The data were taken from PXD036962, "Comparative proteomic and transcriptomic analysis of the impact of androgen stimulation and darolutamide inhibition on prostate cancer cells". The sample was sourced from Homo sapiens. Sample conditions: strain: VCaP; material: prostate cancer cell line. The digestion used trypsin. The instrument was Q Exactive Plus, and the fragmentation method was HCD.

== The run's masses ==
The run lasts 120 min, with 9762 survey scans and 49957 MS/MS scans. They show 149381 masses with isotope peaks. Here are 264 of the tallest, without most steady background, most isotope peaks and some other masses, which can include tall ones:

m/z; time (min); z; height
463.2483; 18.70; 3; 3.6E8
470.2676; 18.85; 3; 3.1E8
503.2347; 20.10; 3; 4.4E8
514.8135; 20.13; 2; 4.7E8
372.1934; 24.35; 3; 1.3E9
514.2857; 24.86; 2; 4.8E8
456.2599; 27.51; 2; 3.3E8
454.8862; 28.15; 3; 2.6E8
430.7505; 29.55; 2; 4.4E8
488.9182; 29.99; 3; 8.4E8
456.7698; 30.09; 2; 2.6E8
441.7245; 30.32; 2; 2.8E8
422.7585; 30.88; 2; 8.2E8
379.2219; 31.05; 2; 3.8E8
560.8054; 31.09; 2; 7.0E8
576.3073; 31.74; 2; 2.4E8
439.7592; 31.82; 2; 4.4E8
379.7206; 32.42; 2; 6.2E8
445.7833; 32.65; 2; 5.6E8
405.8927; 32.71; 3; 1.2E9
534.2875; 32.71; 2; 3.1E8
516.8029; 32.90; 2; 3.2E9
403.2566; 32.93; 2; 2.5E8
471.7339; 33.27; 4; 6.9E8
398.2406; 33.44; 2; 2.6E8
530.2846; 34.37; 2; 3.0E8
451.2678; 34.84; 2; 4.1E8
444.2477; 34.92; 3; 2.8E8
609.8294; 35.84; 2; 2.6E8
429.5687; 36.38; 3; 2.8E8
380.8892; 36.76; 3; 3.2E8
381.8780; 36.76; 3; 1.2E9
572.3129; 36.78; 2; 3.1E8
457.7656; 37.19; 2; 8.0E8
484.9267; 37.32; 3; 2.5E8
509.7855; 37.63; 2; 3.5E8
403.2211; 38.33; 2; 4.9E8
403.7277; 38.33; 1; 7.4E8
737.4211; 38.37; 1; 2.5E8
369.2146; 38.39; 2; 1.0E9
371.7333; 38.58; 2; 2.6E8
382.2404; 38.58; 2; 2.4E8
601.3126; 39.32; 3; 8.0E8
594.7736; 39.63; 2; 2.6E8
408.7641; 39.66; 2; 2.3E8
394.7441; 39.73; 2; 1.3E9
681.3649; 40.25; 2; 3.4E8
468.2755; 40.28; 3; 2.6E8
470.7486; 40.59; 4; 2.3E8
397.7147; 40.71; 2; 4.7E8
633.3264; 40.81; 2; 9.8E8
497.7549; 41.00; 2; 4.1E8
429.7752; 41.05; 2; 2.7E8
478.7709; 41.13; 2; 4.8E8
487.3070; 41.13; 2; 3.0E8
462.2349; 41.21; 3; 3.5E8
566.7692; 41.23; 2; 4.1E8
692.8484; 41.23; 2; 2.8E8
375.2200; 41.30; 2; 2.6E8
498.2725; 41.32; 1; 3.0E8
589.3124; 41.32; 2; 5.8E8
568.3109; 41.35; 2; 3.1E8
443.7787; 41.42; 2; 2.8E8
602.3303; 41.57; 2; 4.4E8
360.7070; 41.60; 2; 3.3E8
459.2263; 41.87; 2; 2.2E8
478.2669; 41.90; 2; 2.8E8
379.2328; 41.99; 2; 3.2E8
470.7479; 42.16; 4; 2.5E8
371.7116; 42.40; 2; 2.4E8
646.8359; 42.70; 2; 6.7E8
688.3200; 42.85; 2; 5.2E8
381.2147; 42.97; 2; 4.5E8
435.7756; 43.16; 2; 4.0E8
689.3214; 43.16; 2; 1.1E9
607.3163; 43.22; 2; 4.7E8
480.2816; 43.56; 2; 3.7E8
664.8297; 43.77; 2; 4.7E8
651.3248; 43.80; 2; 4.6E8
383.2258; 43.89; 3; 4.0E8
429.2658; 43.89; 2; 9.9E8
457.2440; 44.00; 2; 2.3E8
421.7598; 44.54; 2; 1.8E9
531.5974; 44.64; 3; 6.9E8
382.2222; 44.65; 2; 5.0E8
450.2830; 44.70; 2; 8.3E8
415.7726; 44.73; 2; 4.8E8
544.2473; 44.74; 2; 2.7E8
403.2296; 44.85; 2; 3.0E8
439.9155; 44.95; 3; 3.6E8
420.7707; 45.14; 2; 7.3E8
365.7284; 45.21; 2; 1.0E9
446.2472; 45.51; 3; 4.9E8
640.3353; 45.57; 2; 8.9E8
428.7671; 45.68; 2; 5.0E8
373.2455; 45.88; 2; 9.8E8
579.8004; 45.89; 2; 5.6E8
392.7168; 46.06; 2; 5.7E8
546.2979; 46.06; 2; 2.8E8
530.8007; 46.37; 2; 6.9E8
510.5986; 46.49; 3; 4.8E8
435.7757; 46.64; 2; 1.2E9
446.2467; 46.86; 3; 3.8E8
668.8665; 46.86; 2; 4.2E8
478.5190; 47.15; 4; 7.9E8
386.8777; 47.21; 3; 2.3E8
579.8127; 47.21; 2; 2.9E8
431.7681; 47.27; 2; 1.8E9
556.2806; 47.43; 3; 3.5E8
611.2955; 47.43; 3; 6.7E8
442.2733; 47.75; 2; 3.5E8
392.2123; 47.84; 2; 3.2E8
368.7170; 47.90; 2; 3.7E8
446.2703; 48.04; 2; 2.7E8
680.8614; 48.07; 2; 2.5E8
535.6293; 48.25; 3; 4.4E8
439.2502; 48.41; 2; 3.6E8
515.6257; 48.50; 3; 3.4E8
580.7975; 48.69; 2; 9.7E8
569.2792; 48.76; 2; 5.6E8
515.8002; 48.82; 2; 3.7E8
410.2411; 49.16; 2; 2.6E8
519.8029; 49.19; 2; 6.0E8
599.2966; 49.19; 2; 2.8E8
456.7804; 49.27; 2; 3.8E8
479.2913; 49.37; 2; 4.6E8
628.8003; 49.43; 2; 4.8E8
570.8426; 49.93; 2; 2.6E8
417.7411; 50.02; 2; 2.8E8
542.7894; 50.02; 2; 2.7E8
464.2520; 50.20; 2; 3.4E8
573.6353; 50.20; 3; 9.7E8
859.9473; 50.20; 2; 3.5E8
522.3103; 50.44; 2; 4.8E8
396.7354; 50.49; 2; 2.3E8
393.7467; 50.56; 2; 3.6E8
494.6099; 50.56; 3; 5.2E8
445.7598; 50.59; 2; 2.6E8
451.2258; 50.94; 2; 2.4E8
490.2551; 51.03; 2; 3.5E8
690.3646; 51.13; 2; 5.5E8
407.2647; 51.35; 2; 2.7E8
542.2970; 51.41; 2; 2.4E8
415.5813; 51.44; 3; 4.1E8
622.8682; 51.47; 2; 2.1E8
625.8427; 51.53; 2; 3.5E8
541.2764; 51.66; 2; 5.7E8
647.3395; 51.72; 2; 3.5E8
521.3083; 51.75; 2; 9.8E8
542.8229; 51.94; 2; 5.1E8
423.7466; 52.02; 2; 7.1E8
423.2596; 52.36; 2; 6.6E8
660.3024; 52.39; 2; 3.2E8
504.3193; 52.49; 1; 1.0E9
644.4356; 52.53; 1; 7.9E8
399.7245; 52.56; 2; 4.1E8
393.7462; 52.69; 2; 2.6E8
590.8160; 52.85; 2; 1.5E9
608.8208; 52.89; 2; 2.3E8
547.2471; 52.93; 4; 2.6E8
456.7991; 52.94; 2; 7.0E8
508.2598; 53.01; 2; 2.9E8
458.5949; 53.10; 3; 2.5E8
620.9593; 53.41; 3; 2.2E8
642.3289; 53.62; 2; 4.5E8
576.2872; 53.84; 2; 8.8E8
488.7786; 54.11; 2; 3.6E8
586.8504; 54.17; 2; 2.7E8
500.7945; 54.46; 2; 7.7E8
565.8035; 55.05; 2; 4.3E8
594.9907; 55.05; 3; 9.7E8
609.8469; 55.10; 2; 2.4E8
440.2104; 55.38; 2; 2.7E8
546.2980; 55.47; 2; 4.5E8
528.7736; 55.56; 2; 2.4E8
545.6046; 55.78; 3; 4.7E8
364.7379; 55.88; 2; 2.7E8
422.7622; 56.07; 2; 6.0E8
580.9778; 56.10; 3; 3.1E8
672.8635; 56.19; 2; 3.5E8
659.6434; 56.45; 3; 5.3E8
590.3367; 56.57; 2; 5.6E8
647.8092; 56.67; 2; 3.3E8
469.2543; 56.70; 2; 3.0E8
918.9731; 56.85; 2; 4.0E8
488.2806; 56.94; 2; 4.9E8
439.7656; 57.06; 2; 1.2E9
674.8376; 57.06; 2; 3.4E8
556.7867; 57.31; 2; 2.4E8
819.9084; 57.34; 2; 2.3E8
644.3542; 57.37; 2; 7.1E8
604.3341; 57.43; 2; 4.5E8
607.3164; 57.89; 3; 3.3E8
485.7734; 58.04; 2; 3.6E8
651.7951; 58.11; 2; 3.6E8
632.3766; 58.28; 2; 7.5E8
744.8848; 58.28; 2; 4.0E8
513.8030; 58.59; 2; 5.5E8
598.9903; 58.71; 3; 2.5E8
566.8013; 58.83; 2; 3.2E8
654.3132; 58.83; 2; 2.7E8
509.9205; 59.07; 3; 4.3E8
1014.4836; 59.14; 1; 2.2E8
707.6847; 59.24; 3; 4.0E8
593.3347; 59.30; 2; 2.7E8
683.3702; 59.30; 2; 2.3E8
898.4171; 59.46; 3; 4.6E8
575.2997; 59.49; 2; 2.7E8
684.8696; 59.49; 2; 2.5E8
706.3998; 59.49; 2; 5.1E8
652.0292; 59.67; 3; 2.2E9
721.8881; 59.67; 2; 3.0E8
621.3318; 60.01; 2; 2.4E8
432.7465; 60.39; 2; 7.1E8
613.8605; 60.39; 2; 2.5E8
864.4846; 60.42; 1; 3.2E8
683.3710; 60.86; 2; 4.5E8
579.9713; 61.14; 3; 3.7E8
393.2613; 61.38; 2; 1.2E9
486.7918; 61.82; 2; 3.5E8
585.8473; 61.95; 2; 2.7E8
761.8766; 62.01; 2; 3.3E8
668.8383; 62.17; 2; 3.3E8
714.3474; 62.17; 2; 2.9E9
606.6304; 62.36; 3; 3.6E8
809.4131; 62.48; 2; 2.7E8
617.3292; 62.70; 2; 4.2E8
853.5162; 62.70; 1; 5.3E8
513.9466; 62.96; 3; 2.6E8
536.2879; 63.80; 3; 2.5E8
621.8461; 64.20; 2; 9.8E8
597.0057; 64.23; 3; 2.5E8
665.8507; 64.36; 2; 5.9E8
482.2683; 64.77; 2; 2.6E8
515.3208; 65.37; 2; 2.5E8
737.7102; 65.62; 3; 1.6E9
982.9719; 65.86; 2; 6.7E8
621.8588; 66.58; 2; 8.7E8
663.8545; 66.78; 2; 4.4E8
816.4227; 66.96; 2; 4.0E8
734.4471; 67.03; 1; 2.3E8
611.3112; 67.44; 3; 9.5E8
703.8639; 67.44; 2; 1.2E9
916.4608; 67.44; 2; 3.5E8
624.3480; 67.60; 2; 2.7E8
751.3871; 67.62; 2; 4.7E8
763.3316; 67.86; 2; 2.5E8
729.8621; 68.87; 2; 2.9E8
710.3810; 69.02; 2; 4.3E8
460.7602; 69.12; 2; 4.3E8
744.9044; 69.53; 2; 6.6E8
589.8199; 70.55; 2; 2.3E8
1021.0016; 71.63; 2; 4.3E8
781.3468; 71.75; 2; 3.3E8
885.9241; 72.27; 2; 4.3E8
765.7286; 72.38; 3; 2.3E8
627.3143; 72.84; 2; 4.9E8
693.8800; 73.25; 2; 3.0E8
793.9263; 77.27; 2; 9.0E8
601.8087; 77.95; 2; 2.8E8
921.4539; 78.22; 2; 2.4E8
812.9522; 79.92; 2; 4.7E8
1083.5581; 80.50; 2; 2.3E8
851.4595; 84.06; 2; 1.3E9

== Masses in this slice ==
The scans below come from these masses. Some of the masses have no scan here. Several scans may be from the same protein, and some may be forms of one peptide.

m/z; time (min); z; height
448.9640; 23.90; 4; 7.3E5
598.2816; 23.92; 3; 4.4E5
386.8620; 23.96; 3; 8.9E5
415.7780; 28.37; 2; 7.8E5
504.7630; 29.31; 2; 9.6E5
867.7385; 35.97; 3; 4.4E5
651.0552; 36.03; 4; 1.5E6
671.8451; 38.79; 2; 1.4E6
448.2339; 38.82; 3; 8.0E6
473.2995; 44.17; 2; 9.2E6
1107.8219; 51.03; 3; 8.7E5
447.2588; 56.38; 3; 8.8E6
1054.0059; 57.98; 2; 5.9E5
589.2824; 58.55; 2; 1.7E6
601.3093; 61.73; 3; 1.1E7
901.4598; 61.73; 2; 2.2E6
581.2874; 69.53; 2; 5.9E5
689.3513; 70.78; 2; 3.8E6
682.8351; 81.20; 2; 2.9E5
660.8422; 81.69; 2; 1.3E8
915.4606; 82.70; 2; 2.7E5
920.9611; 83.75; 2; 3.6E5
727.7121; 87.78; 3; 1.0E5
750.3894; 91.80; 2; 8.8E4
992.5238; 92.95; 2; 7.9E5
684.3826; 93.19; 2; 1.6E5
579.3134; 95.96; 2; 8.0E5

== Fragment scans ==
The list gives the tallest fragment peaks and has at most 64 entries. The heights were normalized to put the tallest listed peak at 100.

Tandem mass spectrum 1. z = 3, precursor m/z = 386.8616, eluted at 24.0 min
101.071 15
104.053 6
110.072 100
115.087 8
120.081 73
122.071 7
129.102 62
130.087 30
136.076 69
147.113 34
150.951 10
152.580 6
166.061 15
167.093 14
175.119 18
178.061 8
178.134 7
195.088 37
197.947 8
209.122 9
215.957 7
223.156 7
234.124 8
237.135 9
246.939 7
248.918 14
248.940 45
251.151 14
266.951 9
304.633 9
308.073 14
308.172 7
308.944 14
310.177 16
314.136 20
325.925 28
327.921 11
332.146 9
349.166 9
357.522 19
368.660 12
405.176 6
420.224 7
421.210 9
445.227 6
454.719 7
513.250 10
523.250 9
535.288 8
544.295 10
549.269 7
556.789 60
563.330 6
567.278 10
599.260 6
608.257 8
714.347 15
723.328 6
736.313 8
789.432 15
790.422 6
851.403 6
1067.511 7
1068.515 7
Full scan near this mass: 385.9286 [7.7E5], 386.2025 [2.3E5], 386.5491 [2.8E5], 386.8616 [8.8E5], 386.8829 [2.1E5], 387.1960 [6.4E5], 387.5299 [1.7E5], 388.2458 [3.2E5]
Candidate sequences:
1. LHGHFEQYK (very high, 99%)
Labelled peaks:
101.071	imm Q
110.072	imm H
120.081	imm F
129.102	y1-H2O
130.087	y1-NH3
136.076	imm Y
147.113	y1
167.093	internal HG-CO
195.088	internal HG
223.156	a2
251.151	b2
308.172	b3
310.177	y2
332.146	internal HGH
349.166	y5-NH3^2
405.176	internal FEQ
420.224	y3-H2O
421.210	y3-NH3
445.227	b4
454.719	y7^2
523.250	y8^2
549.269	y4-H2O
567.278	y4
714.347	y5
851.403	y6

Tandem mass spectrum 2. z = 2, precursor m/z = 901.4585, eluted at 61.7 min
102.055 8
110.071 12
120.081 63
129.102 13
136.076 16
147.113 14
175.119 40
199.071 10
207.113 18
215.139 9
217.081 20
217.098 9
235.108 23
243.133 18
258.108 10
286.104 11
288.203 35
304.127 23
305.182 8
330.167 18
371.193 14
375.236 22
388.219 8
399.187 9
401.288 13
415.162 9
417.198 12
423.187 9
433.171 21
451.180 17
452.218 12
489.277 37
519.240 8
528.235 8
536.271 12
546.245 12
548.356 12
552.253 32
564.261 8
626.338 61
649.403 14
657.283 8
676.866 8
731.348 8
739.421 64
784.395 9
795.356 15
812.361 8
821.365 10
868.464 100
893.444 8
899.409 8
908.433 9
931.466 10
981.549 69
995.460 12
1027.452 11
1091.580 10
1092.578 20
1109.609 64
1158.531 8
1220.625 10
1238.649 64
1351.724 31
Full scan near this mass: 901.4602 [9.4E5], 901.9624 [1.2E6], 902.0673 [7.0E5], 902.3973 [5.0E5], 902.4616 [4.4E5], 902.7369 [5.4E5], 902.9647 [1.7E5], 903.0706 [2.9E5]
Candidate sequences:
1. FSSELEQIELHNSIR (very high, 99%)
Labelled peaks:
102.055	imm E
110.071	imm H
120.081	imm F
175.119	y1
199.071	internal SE-H2O
207.113	a2
215.139	internal EL-CO
217.081	internal SE
217.098	b2-H2O
235.108	b2
243.133	internal EL
258.108	internal EQ
288.203	y2
304.127	b3-H2O
330.167	internal SEL
371.193	internal LEQ
375.236	y3
417.198	internal SSEL
423.187	a4
433.171	b4-H2O
451.180	b4
489.277	y4
536.271	a5
564.261	b5
626.338	y5
739.421	y6
821.365	b7
868.464	y7
981.549	y8
1092.578	y9-NH3
1109.609	y9
1220.625	y10-H2O
1238.649	y10
1351.724	y11

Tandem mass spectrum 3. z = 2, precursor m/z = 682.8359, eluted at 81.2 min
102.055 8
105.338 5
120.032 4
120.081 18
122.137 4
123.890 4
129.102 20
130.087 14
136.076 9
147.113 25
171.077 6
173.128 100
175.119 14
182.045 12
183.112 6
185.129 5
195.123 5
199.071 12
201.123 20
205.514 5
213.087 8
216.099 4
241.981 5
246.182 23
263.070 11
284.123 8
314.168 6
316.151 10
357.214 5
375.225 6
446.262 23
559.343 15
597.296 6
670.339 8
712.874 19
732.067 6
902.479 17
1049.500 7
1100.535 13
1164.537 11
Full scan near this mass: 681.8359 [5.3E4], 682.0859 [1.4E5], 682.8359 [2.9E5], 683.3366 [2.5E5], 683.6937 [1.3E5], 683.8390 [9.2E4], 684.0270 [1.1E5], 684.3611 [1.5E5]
Candidate sequences:
1. SLDM[Oxidation]DS[Formyl]IIAEVK (high, 85%)
Labelled peaks:
102.055	imm E
129.102	y1-H2O
130.087	y1-NH3
147.113	y1
173.128	a2
183.112	b2-H2O
185.129	internal IA
201.123	b2
246.182	y2
263.070	internal DM[Oxidation]
316.151	b3
357.214	y3-H2O
375.225	y3
446.262	y4
559.343	y5
902.479	y8
1049.500	y9
1164.537	y10

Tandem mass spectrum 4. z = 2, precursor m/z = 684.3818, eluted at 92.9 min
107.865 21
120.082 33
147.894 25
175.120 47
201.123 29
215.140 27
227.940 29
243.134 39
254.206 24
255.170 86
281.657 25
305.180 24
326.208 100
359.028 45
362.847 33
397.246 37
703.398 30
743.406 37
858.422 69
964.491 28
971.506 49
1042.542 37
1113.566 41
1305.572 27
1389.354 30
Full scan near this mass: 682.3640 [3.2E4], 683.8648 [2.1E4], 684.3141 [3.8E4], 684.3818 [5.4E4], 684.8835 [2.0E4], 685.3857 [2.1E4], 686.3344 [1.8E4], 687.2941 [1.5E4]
Candidate sequences:
1. [Formyl]-LLAAIDDIDRPK (very low, 35%)
Labelled peaks:
255.170	b2
326.208	b3
397.246	b4
743.406	y6
858.422	y7
971.506	y8
1042.542	y9

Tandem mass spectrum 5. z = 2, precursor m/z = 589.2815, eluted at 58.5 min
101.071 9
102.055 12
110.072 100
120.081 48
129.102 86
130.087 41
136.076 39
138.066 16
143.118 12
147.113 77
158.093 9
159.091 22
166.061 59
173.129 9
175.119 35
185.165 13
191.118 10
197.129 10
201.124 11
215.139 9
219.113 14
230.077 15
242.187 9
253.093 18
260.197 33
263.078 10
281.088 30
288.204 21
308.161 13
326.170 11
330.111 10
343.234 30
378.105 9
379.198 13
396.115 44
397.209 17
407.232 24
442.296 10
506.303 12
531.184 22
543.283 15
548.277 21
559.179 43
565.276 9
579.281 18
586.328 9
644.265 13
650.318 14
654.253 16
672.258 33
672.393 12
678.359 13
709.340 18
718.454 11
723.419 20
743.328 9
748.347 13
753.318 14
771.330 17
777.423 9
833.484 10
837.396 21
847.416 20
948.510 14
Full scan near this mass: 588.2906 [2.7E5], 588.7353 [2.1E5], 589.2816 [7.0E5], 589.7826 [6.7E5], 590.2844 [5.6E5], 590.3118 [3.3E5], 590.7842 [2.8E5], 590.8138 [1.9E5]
Candidate sequences:
1. [Formyl]-HDDYLVM[Oxidation]LK (high, 90%)
Labelled peaks:
110.072	imm H
129.102	y1-H2O
130.087	y1-NH3
136.076	imm Y
138.066	a1
147.113	y1
166.061	b1
242.187	y2-H2O
253.093	a2
260.197	y2
263.078	b2-H2O
281.088	b2
343.234	y3-CH4SO
378.105	b3-H2O
396.115	b3
407.232	y3
506.303	y4
531.184	a4
559.179	b4
644.265	a5
654.253	b5-H2O
672.258	b5
718.454	y6-CH4SO
753.318	b6-H2O
771.330	b6

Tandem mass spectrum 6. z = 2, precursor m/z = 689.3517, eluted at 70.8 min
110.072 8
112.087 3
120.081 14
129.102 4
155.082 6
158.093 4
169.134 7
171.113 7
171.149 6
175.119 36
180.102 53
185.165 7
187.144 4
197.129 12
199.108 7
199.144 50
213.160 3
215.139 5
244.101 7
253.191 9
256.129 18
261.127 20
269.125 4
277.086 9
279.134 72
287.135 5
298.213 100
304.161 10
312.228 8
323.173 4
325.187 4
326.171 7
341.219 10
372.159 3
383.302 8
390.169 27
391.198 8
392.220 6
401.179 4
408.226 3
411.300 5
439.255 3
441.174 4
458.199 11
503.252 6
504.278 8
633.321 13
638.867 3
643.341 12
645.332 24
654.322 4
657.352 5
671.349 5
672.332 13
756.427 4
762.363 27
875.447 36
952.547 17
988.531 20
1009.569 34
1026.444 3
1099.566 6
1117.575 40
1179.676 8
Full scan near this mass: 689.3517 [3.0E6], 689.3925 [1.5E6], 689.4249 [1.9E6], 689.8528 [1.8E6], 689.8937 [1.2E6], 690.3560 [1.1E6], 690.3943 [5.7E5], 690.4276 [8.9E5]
Candidate sequences:
1. LM[Oxidation]ELLEEISER (very high, 99%)
Labelled peaks:
112.087	imm R-NH3
158.093	y1-NH3
175.119	y1
197.129	b2-CH4SO
261.127	b2
287.135	y2-NH3
304.161	y2
326.171	b3-CH4SO
372.159	b3-H2O
390.169	b3
391.198	y3
439.255	b4-CH4SO
503.252	b4
504.278	y4
633.321	y5
657.352	prec-CH4SO^2
762.363	y6
875.447	y7
988.531	y8
1099.566	y9-H2O
1117.575	y9
Likely co-fragmented peptide: TPGIGPVLPLEER (2+), giving b2 199.108, b3 256.129, y5 643.341, y6 756.427, y8 952.547, y9 1009.569, y11 1179.676

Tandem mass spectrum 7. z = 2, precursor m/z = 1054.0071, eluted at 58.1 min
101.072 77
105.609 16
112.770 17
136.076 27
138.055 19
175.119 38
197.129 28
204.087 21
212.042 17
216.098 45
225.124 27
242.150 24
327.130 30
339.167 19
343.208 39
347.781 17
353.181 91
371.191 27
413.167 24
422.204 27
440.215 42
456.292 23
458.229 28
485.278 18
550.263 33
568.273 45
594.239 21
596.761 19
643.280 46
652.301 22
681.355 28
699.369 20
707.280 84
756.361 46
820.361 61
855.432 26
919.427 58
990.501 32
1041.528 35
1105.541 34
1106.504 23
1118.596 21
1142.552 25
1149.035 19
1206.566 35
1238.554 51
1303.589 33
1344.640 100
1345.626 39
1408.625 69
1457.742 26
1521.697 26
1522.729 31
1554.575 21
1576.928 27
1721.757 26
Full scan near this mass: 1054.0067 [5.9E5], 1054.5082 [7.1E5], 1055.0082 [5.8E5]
Candidate sequences:
1. ELQSQISDTSVVLSM[Oxidation]D[Dehydrated]NSR (moderate, 65%)
2. ELQSQISDTSVVLS[Dehydrated]M[Oxidation]DNSR (very low, 10%)
3. ELQSQISDTSVVLSM[Oxidation]DNS[Dehydrated]R (very low, 10%)
Labelled peaks (top candidate):
101.072	imm Q
175.119	y1
225.124	b2-H2O
353.181	b3-H2O
371.191	b3
440.215	b4-H2O
458.229	b4
568.273	b5-H2O
643.280	y6-CH4SO
652.301	y12-H2O^2
681.355	b6-H2O
699.369	b6
707.280	y6
756.361	y7-CH4SO
820.361	y7
855.432	y8-CH4SO
919.427	y8
1041.528	y10-CH4SO
1105.541	y10
1206.566	y11
1303.589	y12-H2O
1344.640	y13-CH4SO
1408.625	y13
1521.697	y14

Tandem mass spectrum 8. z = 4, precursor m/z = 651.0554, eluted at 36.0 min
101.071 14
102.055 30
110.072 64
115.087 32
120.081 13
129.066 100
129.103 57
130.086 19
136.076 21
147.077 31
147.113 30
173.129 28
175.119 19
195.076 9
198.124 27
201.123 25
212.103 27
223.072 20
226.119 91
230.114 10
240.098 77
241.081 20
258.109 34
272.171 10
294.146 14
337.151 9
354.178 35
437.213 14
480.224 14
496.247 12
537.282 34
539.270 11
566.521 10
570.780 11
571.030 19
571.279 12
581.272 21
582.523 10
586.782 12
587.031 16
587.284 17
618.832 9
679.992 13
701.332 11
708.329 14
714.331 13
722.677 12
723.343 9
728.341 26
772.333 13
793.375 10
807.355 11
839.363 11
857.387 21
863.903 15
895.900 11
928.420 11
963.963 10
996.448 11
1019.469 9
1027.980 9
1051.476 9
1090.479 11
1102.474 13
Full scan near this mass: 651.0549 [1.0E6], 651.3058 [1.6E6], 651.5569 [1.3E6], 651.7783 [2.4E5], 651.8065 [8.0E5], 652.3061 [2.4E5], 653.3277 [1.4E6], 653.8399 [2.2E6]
Candidate sequences:
1. EQPQQTVIADHSLSASHM[Oxidation]ETTM[Oxidation]K (high, 90%)
Labelled peaks:
101.071	imm Q
102.055	a1
110.072	imm H
129.103	y1-H2O
130.086	y1-NH3
147.113	y1
230.114	a2
240.098	b2-H2O
241.081	b2-NH3
258.109	b2
294.146	y2
337.151	b3-H2O
354.178	internal QPQ
437.213	internal IADH
496.247	y4
586.782	y21^4
587.031	y21^4 M+1
587.284	y21^4 M+2
708.329	y6-CH4SO
772.333	y6
793.375	b7-H2O
839.363	y15^2
863.903	y16-CH4SO^2
895.900	y16^2
1051.476	y19-NH3^2
1090.479	y10-CH4SO

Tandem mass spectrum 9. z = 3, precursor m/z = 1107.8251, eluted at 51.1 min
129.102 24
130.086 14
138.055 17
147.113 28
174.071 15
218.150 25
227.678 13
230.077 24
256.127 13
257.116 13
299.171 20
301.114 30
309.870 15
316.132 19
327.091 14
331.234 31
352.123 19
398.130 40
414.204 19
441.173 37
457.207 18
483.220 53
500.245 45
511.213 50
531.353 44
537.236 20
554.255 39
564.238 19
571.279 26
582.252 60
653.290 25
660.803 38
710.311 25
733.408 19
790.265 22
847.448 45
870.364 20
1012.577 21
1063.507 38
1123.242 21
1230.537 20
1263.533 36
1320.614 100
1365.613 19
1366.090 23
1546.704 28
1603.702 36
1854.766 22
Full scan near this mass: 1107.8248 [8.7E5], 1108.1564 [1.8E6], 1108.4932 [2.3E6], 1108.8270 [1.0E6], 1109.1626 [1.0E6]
Candidate sequences:
1. ANDGGLAAGAPAM[Oxidation]HM[Oxidation]ASYGPEPC[Carbamidomethyl]TDNSDSLIAK (high, 90%)
Labelled peaks:
129.102	y1-H2O
130.086	y1-NH3
147.113	y1
218.150	y2
230.077	internal ND
299.171	internal GGLA
301.114	b3
316.132	internal PAM[Oxidation]
331.234	y3
398.130	b5-NH3
511.213	b6-NH3
531.353	y5
582.252	b7-NH3
653.290	b8-NH3
660.803	y12^2
710.311	b9-NH3
733.408	y7
847.448	y8
1063.507	y10
1320.614	y12
1546.704	y14
1603.702	y15
1854.766	b20-H2O

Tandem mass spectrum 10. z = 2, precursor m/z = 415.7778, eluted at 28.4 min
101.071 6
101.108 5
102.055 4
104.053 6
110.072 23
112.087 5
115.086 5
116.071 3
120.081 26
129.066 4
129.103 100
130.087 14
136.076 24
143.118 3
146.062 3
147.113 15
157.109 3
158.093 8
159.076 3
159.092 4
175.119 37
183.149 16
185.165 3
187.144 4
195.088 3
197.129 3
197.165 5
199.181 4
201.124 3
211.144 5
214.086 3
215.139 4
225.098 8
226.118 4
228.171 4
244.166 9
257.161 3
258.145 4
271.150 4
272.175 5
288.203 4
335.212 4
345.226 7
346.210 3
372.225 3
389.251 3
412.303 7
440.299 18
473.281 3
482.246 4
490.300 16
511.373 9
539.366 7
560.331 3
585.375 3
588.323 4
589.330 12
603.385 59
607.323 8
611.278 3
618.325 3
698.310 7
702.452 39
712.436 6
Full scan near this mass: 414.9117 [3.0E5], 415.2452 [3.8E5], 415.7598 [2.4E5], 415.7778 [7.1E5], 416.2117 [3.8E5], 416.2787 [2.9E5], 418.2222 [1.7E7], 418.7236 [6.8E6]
Candidate sequences:
1. KVLTTIR (very high, 99%)
Labelled peaks:
101.108	a1
112.087	imm R-NH3
157.109	y1-H2O
158.093	y1-NH3
175.119	y1
211.144	b2-NH3
228.171	b2
288.203	y2
372.225	y3-NH3
389.251	y3
490.300	y4
585.375	y5-H2O
603.385	y5
702.452	y6

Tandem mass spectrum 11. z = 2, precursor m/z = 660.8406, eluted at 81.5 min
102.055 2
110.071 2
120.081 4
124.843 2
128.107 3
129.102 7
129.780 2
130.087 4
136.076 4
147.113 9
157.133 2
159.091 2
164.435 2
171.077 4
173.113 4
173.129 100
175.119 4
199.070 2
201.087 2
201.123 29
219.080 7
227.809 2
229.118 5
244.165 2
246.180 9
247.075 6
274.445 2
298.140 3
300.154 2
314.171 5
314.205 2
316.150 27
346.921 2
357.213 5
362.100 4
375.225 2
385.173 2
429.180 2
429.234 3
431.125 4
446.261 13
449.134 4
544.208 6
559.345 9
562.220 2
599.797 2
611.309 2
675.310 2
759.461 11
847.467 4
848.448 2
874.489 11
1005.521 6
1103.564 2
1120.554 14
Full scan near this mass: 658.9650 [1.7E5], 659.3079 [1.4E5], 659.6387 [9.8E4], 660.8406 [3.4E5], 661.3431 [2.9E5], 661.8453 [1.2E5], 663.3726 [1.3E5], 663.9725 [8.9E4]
Compared with scan 3, this peptide measures about 43.99 Da lighter. Recurring here: scan 3's b2, b3, y1, y2, y3, y4 and y5. Shifted by that mass: that scan's y9 to 1005.521, y10 to 1120.554.
Candidate sequences:
1. SLDMDSIIAEVK (very high, 99%)
Labelled peaks:
102.055	imm E
129.102	y1-H2O
130.087	y1-NH3
147.113	y1
173.129	a2
201.087	internal AE
201.123	b2
219.080	internal DM-CO
229.118	internal LD
246.180	y2
247.075	internal DM
298.140	b3-H2O
300.154	internal AEV
314.171	internal IAE
314.205	internal SII
316.150	b3
357.213	y3-H2O
362.100	internal DMD
375.225	y3
429.180	b4-H2O
429.234	y4-NH3
446.261	y4
449.134	internal DMDS
544.208	b5-H2O
559.345	y5
562.220	b5
759.461	y7
874.489	y8
1005.521	y9
1120.554	y10

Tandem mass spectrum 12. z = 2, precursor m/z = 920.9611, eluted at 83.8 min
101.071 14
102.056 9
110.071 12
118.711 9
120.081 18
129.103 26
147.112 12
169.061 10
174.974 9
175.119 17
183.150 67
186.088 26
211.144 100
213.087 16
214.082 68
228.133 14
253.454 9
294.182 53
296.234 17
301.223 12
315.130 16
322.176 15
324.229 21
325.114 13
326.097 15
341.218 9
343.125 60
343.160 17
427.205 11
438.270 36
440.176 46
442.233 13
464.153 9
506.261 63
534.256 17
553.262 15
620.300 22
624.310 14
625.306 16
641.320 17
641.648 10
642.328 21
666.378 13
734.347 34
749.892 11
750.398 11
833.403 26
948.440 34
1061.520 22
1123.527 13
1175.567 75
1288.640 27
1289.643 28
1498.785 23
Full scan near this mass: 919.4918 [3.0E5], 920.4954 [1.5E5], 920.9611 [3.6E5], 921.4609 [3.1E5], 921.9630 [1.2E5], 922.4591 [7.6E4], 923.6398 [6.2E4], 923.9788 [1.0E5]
Candidate sequences:
1. [Formyl]-NAEPLINLDVNNPDFK (moderate, 80%)
Labelled peaks:
102.056	imm E
120.081	imm F
129.103	y1-H2O
147.112	y1
183.150	internal PL-CO
186.088	a2
211.144	internal PL
213.087	internal PD
214.082	b2
228.133	internal IN
294.182	y2
315.130	a3
324.229	internal PLI
325.114	b3-H2O
326.097	b3-NH3
341.218	internal LIN
343.125	b3
343.160	internal NLD
438.270	internal PLIN
440.176	b4
506.261	y4
553.262	b5
620.300	y5
666.378	internal PLINLD
734.347	y6
749.892	y13^2
750.398	y13^2 M+1
833.403	y7
948.440	y8
1061.520	y9
1175.567	y10
1288.640	y11
1289.643	y11 M+1
1498.785	y13

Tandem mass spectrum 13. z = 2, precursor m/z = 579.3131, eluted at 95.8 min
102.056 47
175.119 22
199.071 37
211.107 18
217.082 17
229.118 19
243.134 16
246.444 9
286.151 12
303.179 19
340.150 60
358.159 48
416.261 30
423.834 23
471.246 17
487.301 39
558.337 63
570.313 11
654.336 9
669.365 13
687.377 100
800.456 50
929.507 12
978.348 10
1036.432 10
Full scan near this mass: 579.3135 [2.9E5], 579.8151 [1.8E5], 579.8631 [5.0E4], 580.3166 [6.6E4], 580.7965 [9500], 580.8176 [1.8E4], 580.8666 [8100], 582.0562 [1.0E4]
Candidate sequences:
1. [Formyl]-LSELEAALQR (high, 90%)
Labelled peaks:
102.056	imm E
175.119	y1
199.071	internal SE-H2O
211.107	b2-H2O
217.082	internal SE
229.118	b2
243.134	internal EL
286.151	y2-NH3
303.179	y2
340.150	b3-H2O
358.159	b3
416.261	y3
471.246	b4
487.301	y4
558.337	y5
570.313	prec-H2O^2
669.365	y6-H2O
687.377	y6
800.456	y7
929.507	y8

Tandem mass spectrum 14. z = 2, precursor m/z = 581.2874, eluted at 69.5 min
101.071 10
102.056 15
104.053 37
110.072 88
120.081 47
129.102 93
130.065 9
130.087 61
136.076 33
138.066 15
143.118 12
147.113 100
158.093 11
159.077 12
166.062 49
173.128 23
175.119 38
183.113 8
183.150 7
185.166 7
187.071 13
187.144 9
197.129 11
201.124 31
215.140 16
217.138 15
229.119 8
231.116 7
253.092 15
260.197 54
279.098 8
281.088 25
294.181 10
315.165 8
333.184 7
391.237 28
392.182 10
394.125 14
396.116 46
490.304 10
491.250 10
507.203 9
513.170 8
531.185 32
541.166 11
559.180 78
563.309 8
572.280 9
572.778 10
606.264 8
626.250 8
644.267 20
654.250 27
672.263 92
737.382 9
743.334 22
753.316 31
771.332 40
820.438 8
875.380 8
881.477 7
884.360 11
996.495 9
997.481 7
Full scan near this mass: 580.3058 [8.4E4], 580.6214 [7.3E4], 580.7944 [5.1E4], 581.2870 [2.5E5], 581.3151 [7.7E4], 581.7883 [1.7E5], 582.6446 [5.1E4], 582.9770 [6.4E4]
Relative to scan 5, the neutral mass is about 15.99 Da lighter. Shared peaks include scan 5's b1, b2, b3, b4, b5, b6, y1 and y2. Moved by the same mass: that scan's y3 to 391.237, y4 to 490.304.
Candidate sequences:
1. [Formyl]-HDDYLVMLK (high, 90%)
Labelled peaks:
104.053	imm M
110.072	imm H
129.102	y1-H2O
130.087	y1-NH3
136.076	imm Y
138.066	a1
147.113	y1
166.062	b1
231.116	internal VM
253.092	a2
260.197	y2
279.098	internal DY
281.088	b2
391.237	y3
392.182	internal DYL
394.125	internal DDY
396.116	b3
490.304	y4
491.250	internal DYLV
531.185	a4
541.166	b4-H2O
559.180	b4
572.280	prec-H2O^2
572.778	prec-NH3^2
644.267	a5
654.250	b5-H2O
672.263	b5
743.334	a6
753.316	b6-H2O
771.332	b6
881.477	y7
884.360	b7-H2O
996.495	y8

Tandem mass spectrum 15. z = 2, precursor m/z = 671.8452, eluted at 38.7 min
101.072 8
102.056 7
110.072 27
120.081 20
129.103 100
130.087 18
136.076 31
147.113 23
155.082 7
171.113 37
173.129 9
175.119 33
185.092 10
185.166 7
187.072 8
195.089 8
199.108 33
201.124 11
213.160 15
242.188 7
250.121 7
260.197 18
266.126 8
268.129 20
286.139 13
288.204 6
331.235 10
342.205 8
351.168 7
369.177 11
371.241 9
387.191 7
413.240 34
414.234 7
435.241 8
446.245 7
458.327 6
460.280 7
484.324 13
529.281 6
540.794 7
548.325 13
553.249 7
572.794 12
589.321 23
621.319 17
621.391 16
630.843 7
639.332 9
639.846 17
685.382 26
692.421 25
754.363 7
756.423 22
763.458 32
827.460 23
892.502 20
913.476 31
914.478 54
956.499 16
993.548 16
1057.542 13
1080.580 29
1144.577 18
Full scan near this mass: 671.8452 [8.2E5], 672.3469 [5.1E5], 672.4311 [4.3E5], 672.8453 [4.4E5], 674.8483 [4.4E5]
Candidate sequences:
1. TPSTEAAHIM[Oxidation]LR (very high, 99%)
Labelled peaks:
102.056	imm E
110.072	imm H
171.113	a2
175.119	y1
199.108	b2
268.129	b3-H2O
286.139	b3
288.204	y2
369.177	b4-H2O
371.241	y3-CH4SO
387.191	b4
414.234	y7^2
435.241	y3
484.324	y4-CH4SO
529.281	y9^2
540.794	y10-CH4SO^2
548.325	y4
572.794	y10^2
589.321	y11-CH4SO^2
621.319	y11^2
639.846	prec-CH4SO^2
685.382	y5
692.421	y6-CH4SO
756.423	y6
763.458	y7-CH4SO
827.460	y7
892.502	y8-CH4SO
956.499	y8
993.548	y9-CH4SO
1057.542	y9
1080.580	y10-CH4SO
1144.577	y10

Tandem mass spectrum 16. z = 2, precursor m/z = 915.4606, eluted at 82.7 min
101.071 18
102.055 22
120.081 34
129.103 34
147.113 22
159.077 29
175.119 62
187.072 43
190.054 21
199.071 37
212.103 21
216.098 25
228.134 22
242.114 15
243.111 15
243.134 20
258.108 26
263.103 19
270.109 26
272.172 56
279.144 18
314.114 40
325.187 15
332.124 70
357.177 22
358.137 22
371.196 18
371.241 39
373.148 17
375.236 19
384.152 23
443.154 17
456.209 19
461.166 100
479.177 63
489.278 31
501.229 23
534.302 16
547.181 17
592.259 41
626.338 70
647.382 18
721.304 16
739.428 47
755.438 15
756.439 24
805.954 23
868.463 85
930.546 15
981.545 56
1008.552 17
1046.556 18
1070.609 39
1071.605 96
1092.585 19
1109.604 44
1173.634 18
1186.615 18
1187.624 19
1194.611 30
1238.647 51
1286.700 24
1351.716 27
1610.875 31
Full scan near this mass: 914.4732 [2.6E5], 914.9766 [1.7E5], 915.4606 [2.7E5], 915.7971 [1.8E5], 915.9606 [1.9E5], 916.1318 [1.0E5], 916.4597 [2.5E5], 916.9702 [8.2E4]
Against scan 2, this peptide measures about 28.00 Da heavier. Shared peaks include scan 2's y3, y4, y5, y6, y7, y8, y9 and y10. Moved by the same mass: that scan's b4 to 479.177, b5 to 592.259.
Candidate sequences:
1. [Formyl]-FSSELEQIELHNSIR (high, 85%)
Labelled peaks:
101.071	imm Q
102.055	imm E
120.081	imm F
175.119	y1
243.134	internal EL
258.108	internal EQ
263.103	b2
332.124	b3-H2O
375.236	y3
461.166	b4-H2O
479.177	b4
489.278	y4
592.259	b5
626.338	y5
721.304	b6
739.428	y6
868.463	y7
981.545	y8
1092.585	y9-NH3
1109.604	y9
1238.647	y10

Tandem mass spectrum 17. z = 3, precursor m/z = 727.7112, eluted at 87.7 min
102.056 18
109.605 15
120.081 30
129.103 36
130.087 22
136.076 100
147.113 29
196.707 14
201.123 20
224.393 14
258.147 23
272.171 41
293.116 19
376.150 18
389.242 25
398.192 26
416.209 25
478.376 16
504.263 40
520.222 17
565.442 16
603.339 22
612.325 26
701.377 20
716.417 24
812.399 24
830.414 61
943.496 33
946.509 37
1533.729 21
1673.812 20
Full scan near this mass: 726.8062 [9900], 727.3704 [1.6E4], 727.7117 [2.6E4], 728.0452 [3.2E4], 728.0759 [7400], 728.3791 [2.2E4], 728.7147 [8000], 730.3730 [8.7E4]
Candidate sequences:
1. [Formyl]-HHITIAEIYETELVDIEK (high, 85%)
Labelled peaks:
102.056	imm E
129.103	y1-H2O
130.087	y1-NH3
136.076	imm Y
147.113	y1
258.147	y2-H2O
293.116	internal YE
389.242	y3
398.192	b3-H2O
416.209	b3
504.263	y4
603.339	y5
612.325	b5-H2O
701.377	b6
716.417	y6
812.399	b7-H2O
830.414	b7
943.496	b8
946.509	y8

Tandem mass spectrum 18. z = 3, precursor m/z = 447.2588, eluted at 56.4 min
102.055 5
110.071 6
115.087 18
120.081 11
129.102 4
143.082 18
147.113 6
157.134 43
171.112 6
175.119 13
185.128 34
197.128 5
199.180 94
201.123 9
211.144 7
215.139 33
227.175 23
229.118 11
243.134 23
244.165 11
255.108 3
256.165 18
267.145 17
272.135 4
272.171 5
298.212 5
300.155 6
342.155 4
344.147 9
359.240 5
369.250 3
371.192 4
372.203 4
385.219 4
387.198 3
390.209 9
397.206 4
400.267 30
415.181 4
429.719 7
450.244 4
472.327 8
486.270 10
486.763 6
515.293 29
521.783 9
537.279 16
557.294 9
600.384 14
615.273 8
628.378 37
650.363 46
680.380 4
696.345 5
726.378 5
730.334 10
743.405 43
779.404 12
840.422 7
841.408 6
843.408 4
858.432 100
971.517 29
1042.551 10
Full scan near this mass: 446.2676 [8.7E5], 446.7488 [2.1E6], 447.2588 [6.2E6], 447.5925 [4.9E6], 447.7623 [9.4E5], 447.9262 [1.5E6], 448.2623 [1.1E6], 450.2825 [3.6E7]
Candidate sequences:
1. LLAAIDDIDRPK (very high, 99%)
Labelled peaks:
115.087	internal AA-CO
129.102	y1-H2O
143.082	internal AA
147.113	y1
157.134	internal LA-CO
185.128	internal LA
199.180	a2
201.123	internal ID-CO
227.175	b2
229.118	internal ID
244.165	y2
256.165	internal LAA
272.135	internal DR
298.212	b3
300.155	internal AID
344.147	internal IDD
369.250	b4
371.192	internal AAID
372.203	y6^2
385.219	internal IDR
400.267	y3
415.181	internal AIDD
429.719	y7^2
515.293	y4
521.783	y9^2
557.294	y10^2
628.378	y5
726.378	y6-NH3
743.405	y6
840.422	y7-H2O
841.408	y7-NH3
858.432	y7
971.517	y8
1042.551	y9

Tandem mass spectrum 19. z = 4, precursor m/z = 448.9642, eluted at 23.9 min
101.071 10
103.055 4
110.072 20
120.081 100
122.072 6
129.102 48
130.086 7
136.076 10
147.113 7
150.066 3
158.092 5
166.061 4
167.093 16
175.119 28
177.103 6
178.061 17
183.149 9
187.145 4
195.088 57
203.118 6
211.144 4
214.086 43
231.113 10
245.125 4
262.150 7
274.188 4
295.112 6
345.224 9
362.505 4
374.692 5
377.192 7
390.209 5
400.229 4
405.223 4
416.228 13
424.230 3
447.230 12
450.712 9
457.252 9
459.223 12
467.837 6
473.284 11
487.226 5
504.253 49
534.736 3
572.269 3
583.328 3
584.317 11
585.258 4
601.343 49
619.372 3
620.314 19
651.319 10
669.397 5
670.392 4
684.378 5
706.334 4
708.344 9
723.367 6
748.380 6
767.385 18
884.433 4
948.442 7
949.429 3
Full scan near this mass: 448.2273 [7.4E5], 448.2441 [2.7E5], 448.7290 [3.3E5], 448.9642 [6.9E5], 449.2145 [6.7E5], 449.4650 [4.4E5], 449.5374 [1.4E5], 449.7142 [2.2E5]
Candidate sequences:
1. GHPIPHGGM[Oxidation]QGGFGGQSR (very high, 99%)
Labelled peaks:
101.071	imm Q
110.072	imm H
120.081	imm F
158.092	y1-NH3
167.093	a2
175.119	y1
183.149	internal PI-CO
195.088	b2
203.118	b4^2
211.144	internal PI
245.125	y2-NH3
262.150	y2
362.505	b11^3
377.192	b8^2
390.209	y3
405.223	b4
447.230	y4
450.712	b9^2
487.226	y5-NH3
504.253	y5
534.736	b11-NH3^2
651.319	y6
708.344	y7
Likely co-fragmented peptide: FM[Oxidation]QQAVR (2+), giving y2 274.188, b2 295.112, y3 345.224, y4 473.284, y5 601.343, y6 748.380

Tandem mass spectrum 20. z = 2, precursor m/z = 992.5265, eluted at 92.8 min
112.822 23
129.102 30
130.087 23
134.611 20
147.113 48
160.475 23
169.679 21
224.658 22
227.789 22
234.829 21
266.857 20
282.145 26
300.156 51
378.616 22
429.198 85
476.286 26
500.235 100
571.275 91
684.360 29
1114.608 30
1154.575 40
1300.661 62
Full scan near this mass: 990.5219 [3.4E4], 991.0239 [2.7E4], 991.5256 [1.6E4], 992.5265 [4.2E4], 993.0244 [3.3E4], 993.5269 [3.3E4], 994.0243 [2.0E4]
Candidate sequences:
1. [Formyl]-ASLEAAIADAEQRGELAIK (low, 40%)
Labelled peaks:
129.102	y1-H2O
130.087	y1-NH3
147.113	y1
282.145	b3-H2O
300.156	b3
429.198	b4
500.235	b5
571.275	b6
684.360	b7
1114.608	y10
1300.661	y12

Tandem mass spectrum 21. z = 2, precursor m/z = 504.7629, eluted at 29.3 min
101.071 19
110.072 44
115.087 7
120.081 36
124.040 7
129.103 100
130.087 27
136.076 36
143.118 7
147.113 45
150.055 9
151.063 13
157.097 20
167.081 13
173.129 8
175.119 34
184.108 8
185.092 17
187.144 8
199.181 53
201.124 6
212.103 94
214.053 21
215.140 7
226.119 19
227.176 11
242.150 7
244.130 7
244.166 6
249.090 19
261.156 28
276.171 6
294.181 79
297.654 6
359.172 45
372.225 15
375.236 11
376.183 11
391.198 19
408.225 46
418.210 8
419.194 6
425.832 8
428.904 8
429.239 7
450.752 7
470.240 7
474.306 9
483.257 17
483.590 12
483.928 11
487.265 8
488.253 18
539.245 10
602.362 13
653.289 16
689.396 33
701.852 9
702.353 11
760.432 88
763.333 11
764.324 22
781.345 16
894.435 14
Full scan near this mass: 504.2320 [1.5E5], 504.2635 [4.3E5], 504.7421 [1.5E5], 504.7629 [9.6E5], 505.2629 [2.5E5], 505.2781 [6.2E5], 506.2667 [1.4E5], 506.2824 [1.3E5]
Candidate sequences:
1. TM[Oxidation]ASQVSIR (high, 95%)
Labelled peaks:
101.071	imm Q
175.119	y1
185.092	b2-CH4SO
249.090	b2
375.236	y3
474.306	y4
602.362	y5
689.396	y6
760.432	y7
Likely co-fragmented peptide: ILQNYDNK (2+), giving y1 147.113, b2 227.176, y2 261.156, y3 376.183, y4 539.245, y5 653.289, y6 781.345, y7 894.435

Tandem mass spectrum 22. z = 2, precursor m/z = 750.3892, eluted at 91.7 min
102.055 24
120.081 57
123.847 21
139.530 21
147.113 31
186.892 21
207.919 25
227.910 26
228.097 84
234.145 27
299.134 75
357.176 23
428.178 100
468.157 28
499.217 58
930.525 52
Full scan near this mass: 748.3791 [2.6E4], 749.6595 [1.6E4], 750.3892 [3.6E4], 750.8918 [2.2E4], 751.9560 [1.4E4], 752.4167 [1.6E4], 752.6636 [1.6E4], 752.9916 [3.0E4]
Candidate sequences:
1. [Formyl]-GAAAEAAGILQDAVSK (low, 40%)
Labelled peaks:
102.055	imm E
147.113	y1
228.097	b3
234.145	y2
299.134	b4
357.176	internal LQD
428.178	b5
499.217	b6
930.525	y9

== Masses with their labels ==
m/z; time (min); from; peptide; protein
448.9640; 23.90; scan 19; GHPIPHGGM[Oxidation]QGGFGGQSR; SAFB
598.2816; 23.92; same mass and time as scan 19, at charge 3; GHPIPHGGM[Oxidation]QGGFGGQSR; SAFB
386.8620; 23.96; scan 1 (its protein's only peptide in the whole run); LHGHFEQYK; TBC1D2B (rests on one peptide)
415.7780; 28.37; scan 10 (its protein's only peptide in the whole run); KVLTTIR; DCAF6 (rests on one peptide)
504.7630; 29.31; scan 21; TM[Oxidation]ASQVSIR; MRPL45
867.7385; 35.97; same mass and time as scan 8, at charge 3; EQPQQTVIADHSLSASHM[Oxidation]ETTM[Oxidation]K; THOC5
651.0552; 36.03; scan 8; EQPQQTVIADHSLSASHM[Oxidation]ETTM[Oxidation]K; THOC5
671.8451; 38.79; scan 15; TPSTEAAHIM[Oxidation]LR; TJP1
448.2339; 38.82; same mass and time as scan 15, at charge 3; TPSTEAAHIM[Oxidation]LR; TJP1
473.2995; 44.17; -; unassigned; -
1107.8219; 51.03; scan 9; ANDGGLAAGAPAM[Oxidation]HM[Oxidation]ASYGPEPC[Carbamidomethyl]TDNSDSLIAK; AKAP8
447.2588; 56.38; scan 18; LLAAIDDIDRPK; VPS50
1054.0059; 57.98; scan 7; ELQSQISDTSVVLSM[Oxidation]D[Dehydrated]NSR (site uncertain); KRT8 (or a close relative)
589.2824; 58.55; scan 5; [Formyl]-HDDYLVM[Oxidation]LK; RTRAF
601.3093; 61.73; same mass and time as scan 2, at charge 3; FSSELEQIELHNSIR; TMA16
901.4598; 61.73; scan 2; FSSELEQIELHNSIR; TMA16
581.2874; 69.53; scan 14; [Formyl]-HDDYLVMLK; RTRAF
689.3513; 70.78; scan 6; LM[Oxidation]ELLEEISER; NAA20
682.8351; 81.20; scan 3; SLDM[Oxidation]DS[Formyl]IIAEVK; KRT8 (or a close relative)
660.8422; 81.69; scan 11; SLDMDSIIAEVK; KRT8 (or a close relative)
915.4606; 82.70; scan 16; [Formyl]-FSSELEQIELHNSIR; TMA16
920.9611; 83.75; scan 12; [Formyl]-NAEPLINLDVNNPDFK (uncertain); RTRAF, if the peptide is right
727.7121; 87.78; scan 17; [Formyl]-HHITIAEIYETELVDIEK; NAPB
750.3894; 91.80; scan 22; [Formyl]-GAAAEAAGILQDAVSK (only a guess); HIP1R, if the peptide is right
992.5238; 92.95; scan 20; [Formyl]-ASLEAAIADAEQRGELAIK (only a guess); KRT8 (or a close relative), if the peptide is right
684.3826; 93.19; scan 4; [Formyl]-LLAAIDDIDRPK (only a guess); VPS50, if the peptide is right
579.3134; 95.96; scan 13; [Formyl]-LSELEAALQR; KRT8 (or a close relative)

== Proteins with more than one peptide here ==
- Scans 3, 7, 11 and 13: 3 peptides of Keratin, type II cytoskeletal 8 (KRT8, P05787). These scans cover residues 234-264 and 353-362 of its 483 residues. 1 of the peptides could also come from a close relative. Scan 20 may belong here too.